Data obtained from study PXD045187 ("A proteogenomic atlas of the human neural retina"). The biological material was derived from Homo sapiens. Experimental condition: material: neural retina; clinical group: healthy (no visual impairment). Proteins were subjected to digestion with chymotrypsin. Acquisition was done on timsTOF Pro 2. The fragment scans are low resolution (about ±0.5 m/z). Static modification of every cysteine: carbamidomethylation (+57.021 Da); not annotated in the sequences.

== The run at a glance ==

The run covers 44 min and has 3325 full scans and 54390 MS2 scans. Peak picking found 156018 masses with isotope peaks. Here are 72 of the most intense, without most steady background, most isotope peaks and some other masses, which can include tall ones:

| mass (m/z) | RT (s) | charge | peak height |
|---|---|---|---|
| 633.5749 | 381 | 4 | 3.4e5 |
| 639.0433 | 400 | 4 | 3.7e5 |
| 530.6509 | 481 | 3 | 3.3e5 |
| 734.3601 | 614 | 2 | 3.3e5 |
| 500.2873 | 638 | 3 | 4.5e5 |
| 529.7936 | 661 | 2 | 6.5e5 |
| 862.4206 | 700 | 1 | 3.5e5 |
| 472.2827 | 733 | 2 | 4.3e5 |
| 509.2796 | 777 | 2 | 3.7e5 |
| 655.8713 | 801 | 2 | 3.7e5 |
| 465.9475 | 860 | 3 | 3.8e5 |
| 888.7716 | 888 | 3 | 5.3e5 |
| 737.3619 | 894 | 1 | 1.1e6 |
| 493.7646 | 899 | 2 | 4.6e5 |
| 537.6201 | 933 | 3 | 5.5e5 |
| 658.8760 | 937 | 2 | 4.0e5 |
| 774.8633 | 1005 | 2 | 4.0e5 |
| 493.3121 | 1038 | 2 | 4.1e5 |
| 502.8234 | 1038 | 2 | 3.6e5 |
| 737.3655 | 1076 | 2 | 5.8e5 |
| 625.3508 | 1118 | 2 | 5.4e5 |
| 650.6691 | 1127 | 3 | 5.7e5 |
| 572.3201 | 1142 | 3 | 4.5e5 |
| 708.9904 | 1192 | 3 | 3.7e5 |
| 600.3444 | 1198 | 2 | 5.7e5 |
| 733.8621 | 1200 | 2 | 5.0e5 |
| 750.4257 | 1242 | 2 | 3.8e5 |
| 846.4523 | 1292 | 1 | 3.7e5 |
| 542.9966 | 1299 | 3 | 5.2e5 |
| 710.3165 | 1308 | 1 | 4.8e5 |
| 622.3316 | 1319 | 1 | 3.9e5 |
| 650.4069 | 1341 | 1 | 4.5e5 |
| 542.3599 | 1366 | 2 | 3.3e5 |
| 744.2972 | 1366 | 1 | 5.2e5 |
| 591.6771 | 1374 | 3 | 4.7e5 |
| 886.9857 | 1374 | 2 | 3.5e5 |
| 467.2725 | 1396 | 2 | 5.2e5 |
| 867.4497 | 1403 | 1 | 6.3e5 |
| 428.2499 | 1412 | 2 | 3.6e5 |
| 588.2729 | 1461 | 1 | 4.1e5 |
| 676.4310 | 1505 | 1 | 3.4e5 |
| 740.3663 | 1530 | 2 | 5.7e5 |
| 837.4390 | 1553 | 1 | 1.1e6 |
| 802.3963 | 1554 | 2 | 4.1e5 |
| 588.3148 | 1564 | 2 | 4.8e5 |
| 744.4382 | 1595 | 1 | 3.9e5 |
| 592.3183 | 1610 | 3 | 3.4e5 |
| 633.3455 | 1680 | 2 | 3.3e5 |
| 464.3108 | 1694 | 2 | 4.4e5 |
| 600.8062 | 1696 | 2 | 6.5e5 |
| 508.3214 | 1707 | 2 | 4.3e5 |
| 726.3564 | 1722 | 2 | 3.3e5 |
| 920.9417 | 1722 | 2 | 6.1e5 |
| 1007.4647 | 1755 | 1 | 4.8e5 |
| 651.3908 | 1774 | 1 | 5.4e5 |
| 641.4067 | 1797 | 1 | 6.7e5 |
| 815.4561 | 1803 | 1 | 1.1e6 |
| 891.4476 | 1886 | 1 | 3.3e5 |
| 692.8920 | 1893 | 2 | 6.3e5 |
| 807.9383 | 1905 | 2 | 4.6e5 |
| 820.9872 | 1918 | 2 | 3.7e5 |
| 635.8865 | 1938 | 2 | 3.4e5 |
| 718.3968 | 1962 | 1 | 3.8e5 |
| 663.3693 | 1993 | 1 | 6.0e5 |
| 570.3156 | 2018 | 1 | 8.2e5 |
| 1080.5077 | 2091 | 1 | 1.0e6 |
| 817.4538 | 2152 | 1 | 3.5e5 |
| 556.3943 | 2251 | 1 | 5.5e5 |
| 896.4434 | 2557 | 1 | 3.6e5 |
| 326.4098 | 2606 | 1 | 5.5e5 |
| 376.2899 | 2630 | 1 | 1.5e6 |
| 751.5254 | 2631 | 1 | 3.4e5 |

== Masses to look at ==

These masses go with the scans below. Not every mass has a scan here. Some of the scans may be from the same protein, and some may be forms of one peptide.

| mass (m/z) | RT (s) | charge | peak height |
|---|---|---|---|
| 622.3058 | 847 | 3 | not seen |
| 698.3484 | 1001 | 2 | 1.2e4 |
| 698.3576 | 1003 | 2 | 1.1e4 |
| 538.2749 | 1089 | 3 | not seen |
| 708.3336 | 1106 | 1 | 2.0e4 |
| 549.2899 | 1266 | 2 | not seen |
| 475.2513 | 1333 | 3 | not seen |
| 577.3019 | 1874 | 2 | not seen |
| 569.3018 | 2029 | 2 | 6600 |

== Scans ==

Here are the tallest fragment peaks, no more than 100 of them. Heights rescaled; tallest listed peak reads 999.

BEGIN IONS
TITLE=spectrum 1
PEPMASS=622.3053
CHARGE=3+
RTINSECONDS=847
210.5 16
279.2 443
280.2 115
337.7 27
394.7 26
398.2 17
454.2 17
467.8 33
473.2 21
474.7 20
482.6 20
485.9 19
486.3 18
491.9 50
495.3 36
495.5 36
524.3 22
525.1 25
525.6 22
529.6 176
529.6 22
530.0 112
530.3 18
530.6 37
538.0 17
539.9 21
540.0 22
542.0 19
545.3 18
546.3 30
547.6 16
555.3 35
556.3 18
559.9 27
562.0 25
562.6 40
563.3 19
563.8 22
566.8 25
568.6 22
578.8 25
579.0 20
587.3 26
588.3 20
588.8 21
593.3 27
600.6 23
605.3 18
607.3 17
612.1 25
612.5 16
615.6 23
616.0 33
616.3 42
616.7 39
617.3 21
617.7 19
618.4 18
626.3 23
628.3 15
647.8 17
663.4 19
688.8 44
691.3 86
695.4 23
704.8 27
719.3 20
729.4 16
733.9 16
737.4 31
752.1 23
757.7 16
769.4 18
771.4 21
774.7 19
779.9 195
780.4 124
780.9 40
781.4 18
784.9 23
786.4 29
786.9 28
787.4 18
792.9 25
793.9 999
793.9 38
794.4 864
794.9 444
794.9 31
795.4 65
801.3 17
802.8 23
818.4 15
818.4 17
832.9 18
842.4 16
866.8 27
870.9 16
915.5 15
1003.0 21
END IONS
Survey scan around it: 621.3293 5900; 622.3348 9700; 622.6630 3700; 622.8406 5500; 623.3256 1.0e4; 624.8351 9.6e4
Ranking:
1) HRPGNEPSSGRNSPLPY | 0.99
Protein: Actin-binding LIM protein 1 (ABLIM1, O14639)
Ion assignments: y2 +PY at 279.2 | b6 at 691.3 | b15++ at 793.9 | b15+++ at 529.6

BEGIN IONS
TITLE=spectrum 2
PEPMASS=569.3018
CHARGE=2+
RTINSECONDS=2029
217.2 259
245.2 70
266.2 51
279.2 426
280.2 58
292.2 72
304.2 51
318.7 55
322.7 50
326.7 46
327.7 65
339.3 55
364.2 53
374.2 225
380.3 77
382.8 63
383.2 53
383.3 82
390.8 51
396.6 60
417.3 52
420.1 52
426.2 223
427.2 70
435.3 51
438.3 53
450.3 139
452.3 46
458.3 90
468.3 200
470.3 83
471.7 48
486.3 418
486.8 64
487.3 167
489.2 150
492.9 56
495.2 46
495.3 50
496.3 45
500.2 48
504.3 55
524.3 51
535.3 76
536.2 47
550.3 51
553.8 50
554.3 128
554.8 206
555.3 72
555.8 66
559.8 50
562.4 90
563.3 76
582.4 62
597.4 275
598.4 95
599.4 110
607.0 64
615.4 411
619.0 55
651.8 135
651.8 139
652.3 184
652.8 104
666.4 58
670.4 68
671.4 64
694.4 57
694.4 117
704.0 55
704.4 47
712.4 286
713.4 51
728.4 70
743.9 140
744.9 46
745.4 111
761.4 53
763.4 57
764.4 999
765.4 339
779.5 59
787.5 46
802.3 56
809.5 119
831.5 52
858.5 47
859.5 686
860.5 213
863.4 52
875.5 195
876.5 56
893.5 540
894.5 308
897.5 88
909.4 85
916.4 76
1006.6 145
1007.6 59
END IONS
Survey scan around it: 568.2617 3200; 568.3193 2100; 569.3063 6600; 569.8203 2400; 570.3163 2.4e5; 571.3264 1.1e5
Ranking:
1) MLEPKIFPY | 0.99
Protein: Actin-binding LIM protein 1 (ABLIM1, O14639)
Ion assignments: y2 +PY at 279.2 | y3 +F at 426.2 | y6 +PKI at 764.4 | y7 +E at 893.5 | y8 +L at 1006.6 | b2 +ML at 245.2 | b3 +E at 374.2 | b5 +PK at 599.4 | b6 +I at 712.4 | b7 +F at 859.5 | y7-H2O at 875.5 | b5-NH3 at 582.4 | b6-H2O at 694.4 | a2 at 217.2 | a7 at 831.5 | y3 iso1 at 427.2 | b6 iso1 at 713.4 | y6 iso1 at 765.4 | b7 iso1 at 860.5 | y7 iso1 at 894.5 | y8 iso1 at 1007.6

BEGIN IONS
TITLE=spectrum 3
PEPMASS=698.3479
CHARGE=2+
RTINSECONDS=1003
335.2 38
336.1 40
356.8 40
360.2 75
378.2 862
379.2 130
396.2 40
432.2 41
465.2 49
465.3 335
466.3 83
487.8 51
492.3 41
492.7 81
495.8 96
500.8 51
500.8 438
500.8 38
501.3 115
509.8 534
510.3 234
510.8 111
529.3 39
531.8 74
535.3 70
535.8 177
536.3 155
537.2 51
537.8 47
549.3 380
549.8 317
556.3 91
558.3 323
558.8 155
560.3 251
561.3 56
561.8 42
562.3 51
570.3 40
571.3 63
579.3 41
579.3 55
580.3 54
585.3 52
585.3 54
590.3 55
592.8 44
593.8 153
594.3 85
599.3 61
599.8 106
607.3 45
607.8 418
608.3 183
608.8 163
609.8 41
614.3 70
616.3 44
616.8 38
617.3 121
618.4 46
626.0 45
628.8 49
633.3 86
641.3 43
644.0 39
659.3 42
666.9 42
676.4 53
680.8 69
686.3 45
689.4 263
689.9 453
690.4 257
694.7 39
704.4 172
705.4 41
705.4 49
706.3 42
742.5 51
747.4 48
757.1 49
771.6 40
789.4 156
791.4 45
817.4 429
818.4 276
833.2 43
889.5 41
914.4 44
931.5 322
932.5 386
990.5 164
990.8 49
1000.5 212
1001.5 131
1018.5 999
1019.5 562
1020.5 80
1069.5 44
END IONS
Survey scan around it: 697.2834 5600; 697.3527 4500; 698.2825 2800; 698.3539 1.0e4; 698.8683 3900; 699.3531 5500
Ranking:
1) RSTSQGSINSPVY | 0.99
Protein: Actin-binding LIM protein 1 (ABLIM1, O14639)
Ion assignments: y3 +PVY at 378.2 | y4 +S at 465.3 | y5 +N at 579.3 | b4 at 432.2 | b5 +Q at 560.3 | b6 +G at 617.3 | b7 +S at 704.4 | b8 +I at 817.4 | b9 +N at 931.5 | b10 +S at 1018.5 | b10++ at 509.8 | b11++ +P at 558.3 | b12++ +V at 607.8 | y3-H2O at 360.2 | b6-H2O at 599.3 | b7-H2O at 686.3 | b9-NH3 at 914.4 | b10-H2O at 1000.5 | a7 at 676.4 | a8 at 789.4 | a10 at 990.5 | parent-H2O++ at 689.4 | y3 iso1 at 379.2 | y4 iso1 at 466.3 | b6 iso1 at 618.4 | b7 iso1 at 705.4 | b10 iso1 at 1019.5

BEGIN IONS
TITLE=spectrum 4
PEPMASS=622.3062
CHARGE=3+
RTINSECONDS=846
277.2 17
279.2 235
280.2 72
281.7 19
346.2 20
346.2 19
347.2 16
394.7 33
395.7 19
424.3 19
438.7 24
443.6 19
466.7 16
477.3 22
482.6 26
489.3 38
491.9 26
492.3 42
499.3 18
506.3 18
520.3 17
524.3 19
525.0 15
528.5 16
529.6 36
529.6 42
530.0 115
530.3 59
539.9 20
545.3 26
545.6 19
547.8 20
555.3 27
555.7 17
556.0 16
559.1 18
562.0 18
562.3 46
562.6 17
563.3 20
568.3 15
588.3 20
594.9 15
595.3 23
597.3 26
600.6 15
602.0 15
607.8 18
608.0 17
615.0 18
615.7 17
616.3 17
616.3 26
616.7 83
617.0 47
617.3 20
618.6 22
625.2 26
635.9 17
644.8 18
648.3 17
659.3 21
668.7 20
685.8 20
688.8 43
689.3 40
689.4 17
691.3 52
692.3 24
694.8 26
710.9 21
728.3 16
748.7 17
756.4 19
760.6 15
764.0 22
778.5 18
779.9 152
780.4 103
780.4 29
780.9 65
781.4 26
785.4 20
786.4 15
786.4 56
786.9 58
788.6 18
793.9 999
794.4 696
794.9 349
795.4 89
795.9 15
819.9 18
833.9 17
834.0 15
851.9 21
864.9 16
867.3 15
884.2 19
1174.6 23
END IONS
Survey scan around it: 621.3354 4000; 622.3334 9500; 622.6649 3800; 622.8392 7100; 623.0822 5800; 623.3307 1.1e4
The same precursor as scan 1 and at about the same time. Shared peaks include that scan's b6, b15++, b15+++ and y2.
Ranking:
1) HRPGNEPSSGRNSPLPY | 0.90
Protein: Actin-binding LIM protein 1 (ABLIM1, O14639)
Ion assignments: y2 +PY at 279.2 | y4 +PL at 489.3 | y11 at 1174.6 | y15++ at 786.4 | b5 at 562.3 | b6 +E at 691.3 | b7++ +P at 394.7 | b13++ at 688.8 | b15++ +PL at 793.9 | b15+++ at 530.0 | b5-NH3 at 545.3 | parent-H2O+++ at 616.7 | b6 iso1 at 692.3

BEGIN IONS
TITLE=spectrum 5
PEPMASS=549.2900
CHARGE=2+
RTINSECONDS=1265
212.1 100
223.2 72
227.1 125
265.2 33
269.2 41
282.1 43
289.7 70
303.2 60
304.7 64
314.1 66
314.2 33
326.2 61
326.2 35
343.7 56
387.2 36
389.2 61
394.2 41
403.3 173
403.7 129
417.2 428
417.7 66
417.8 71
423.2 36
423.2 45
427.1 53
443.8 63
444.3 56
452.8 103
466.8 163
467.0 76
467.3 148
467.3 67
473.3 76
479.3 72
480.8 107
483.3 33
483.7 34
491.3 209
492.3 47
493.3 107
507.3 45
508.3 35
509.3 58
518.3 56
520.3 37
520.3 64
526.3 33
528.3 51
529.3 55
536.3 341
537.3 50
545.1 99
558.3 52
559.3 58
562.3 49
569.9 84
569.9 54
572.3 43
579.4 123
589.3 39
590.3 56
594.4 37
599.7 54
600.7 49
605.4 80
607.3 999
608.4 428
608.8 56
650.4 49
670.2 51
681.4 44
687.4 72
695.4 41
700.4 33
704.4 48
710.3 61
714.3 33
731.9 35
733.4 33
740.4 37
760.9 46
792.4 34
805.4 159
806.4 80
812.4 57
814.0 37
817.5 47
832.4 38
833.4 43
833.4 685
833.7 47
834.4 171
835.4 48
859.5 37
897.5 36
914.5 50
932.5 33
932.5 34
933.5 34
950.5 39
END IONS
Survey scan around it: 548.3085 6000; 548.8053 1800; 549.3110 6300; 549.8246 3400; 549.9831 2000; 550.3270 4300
Ranking:
1) ERHLAPEVF | 0.99
Protein: Actin-binding LIM protein 1 (ABLIM1, O14639)
Ion assignments: y2 +VF at 265.2 | y3 +E at 394.2 | y4 +P at 491.3 | y5 +A at 562.3 | y7 +HL at 812.4 | b3 +ERH at 423.2 | b4 +L at 536.3 | b5 +A at 607.3 | b6 +P at 704.4 | b7 +E at 833.4 | b7++ at 417.2 | b8 +V at 932.5 | b8++ at 466.8 | y4-H2O at 473.3 | y8-H2O at 950.5 | b2-NH3 at 269.2 | b4-H2O at 518.3 | b5-H2O at 589.3 | b5-NH3 at 590.3 | b6-NH3 at 687.4 | b8-H2O at 914.5 | a5 at 579.4 | a7 at 805.4 | y4 iso1 at 492.3 | b4 iso1 at 537.3 | b5 iso1 at 608.4

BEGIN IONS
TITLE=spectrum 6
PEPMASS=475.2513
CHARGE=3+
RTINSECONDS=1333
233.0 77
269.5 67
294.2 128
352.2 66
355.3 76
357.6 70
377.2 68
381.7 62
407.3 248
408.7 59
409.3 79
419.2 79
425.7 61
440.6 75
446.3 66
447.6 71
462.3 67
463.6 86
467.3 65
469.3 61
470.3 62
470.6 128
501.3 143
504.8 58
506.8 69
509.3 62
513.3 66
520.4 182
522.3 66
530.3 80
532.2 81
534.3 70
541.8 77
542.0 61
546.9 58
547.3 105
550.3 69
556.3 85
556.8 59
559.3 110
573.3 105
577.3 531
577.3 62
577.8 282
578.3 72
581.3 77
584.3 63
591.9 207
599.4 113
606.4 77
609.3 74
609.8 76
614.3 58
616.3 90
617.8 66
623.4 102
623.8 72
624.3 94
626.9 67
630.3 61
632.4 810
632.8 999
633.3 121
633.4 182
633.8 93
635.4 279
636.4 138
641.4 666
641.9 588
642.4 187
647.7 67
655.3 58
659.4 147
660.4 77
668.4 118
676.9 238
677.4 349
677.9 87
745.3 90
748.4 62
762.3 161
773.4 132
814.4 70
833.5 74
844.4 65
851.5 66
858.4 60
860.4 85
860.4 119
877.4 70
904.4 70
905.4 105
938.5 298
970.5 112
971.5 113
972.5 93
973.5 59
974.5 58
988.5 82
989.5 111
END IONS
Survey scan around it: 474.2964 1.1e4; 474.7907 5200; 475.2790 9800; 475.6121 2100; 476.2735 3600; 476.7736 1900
Ranking:
1) AAQSKSSEDIIKF | 0.99
Protein: Actin-binding LIM protein 1 (ABLIM1, O14639)
Ion assignments: y2 +KF at 294.2 | y3 +I at 407.3 | y4 +I at 520.4 | y5 +D at 635.4 | y7 +SE at 851.5 | y8 +S at 938.5 | y10++ +SK at 577.3 | y11++ +Q at 641.4 | y12++ +A at 676.9 | b6 at 573.3 | b9 +SED at 904.4 | b10++ +I at 509.3 | y11-H2O++ or a7 at 632.4 | y5 iso1 at 636.4

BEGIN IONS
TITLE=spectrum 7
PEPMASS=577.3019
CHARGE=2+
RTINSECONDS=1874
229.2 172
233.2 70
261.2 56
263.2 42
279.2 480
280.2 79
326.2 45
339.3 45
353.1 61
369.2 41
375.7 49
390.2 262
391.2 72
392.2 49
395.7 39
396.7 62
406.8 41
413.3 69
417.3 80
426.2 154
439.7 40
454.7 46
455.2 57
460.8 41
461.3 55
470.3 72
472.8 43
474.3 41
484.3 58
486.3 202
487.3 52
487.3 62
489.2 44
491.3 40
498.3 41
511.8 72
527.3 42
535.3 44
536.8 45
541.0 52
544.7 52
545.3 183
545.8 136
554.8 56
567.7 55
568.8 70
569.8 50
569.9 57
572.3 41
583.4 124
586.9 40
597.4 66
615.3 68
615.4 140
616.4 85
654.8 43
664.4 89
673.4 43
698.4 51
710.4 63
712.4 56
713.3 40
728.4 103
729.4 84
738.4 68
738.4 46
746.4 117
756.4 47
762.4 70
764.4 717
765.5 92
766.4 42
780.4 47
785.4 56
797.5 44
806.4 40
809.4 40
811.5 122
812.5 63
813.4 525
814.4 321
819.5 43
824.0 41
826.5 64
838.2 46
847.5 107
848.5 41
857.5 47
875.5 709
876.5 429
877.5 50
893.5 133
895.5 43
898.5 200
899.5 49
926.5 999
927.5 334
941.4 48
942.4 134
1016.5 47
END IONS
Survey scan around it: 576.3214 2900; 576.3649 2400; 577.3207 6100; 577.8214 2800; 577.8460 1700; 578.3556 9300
Against scan 2, the neutral mass is about 16.00 Da heavier. Recurring here: that scan's y2, y3, y6 and y7. Moved by the same mass: that scan's b3 to 390.2, b5 to 615.4, b6 to 728.4, b7 to 875.5.
Ranking:
1) M(ox)LEPKIFPY | 0.99
Protein: Actin-binding LIM protein 1 (ABLIM1, O14639)
Ion assignments: y2 +PY at 279.2 | y3 +F at 426.2 | y6 +PKI at 764.4 | y7 +E at 893.5 | b3 +M(ox)LE at 390.2 | b5 +PK at 615.4 | b6 +I at 728.4 | b7 +F at 875.5 | y6-H2O at 746.4 | b5-H2O at 597.4 | b6-H2O at 710.4 | b7-H2O at 857.5 | a2 at 233.2 | a7 at 847.5 | b3 iso1 at 391.2 | y6 iso1 at 765.5 | b7 iso1 at 876.5

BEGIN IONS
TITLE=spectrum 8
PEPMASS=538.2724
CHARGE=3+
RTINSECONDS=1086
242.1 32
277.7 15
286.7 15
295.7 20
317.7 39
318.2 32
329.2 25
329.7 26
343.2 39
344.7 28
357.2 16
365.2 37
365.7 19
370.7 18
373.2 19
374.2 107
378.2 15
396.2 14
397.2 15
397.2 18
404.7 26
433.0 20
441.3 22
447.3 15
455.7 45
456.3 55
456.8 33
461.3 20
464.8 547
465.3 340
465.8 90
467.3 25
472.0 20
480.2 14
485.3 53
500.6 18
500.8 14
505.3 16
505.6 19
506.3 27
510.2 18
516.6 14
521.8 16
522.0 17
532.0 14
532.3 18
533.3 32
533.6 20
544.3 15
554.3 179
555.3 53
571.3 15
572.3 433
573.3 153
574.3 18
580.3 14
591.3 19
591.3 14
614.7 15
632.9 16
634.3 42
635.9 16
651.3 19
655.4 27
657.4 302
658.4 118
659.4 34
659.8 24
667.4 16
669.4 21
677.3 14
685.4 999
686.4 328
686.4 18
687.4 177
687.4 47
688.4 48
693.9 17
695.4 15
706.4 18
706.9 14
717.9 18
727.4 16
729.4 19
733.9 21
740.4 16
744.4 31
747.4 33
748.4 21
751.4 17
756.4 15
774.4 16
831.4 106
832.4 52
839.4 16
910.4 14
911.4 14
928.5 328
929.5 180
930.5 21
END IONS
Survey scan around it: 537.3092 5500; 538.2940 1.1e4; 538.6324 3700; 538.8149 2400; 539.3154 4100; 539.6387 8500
Ranking:
1) SRPGSSIPGSPGHTIY | 0.99
Protein: Actin-binding LIM protein 1 (ABLIM1, O14639)
Ion assignments: y4 at 533.3 | y6 +PG at 687.4 | y8 +GS at 831.4 | y9 +P at 928.5 | y9++ at 464.8 | b5 at 485.3 | b6 +S at 572.3 | b7++ +I at 343.2 | b14++ at 659.8 | y6-H2O at 669.4 | b5-H2O at 467.3 | b6-H2O at 554.3 | a7 at 657.4 | b7 or y14++ at 685.4 | b6 iso1 at 573.3 | y8 iso1 at 832.4 | y9 iso1 at 929.5

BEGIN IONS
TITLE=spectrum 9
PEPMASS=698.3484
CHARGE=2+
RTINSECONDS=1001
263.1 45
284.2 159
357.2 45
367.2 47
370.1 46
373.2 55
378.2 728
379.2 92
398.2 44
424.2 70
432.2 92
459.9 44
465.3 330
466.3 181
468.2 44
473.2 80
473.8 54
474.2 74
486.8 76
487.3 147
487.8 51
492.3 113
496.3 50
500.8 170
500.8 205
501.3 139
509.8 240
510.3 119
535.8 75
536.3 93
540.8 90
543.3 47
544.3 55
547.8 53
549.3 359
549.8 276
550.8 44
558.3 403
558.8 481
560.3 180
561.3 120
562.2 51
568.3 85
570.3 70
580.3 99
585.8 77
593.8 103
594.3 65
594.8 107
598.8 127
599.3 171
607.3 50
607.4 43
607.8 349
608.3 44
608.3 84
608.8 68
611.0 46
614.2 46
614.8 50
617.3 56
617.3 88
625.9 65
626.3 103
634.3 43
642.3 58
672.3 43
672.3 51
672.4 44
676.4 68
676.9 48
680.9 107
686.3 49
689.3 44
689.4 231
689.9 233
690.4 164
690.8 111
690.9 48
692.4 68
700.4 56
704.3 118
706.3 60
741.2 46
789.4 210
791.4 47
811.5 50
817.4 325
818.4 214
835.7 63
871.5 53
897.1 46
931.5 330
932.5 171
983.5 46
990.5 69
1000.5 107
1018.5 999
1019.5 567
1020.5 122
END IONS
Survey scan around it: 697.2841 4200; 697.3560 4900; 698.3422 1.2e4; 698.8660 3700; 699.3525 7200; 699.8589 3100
Same precursor as scan 3 and at about the same time. Shared peaks include scan 3's b8, b9, b10, b10++, b11++, b12++, y3 and y4.
Ranking:
1) RSTSQGSINSPVY | 0.99
Protein: Actin-binding LIM protein 1 (ABLIM1, O14639)
Ion assignments: y3 +PVY at 378.2 | y4 +S at 465.3 | y6 +IN at 692.4 | b4 at 432.2 | b5 +Q at 560.3 | b6 +G at 617.3 | b7 +S at 704.3 | b8 +I at 817.4 | b9 +N at 931.5 | b10 +S at 1018.5 | b10++ at 509.8 | b11++ +P at 558.3 | b12++ +V at 607.8 | y2-H2O at 263.1 | b5-NH3 at 543.3 | b6-H2O at 599.3 | b7-H2O at 686.3 | b10-H2O at 1000.5 | a7 at 676.4 | a8 at 789.4 | a10 at 990.5 | parent-H2O++ at 689.4 | y3 iso1 at 379.2 | b9 iso1 at 932.5 | b10 iso1 at 1019.5

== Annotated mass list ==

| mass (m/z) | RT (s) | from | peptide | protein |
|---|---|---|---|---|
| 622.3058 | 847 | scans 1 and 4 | HRPGNEPSSGRNSPLPY | ABLIM1 |
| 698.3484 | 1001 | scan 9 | RSTSQGSINSPVY | ABLIM1 |
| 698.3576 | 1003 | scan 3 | RSTSQGSINSPVY | ABLIM1 |
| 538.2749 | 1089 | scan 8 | SRPGSSIPGSPGHTIY | ABLIM1 |
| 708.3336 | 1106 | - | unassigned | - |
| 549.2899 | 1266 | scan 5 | ERHLAPEVF | ABLIM1 |
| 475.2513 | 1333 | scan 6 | AAQSKSSEDIIKF | ABLIM1 |
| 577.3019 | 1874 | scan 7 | M(ox)LEPKIFPY | ABLIM1 |
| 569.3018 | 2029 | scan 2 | MLEPKIFPY | ABLIM1 |

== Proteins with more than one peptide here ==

- Scans 1, 2, 3, 4, 5, 6, 7, 8 and 9: 6 peptides of Actin-binding LIM protein 1 (ABLIM1, O14639). These scans cover residues 358-373, 449-461, 478-494, 535-547, 710-718 and 741-749 of its 778 residues.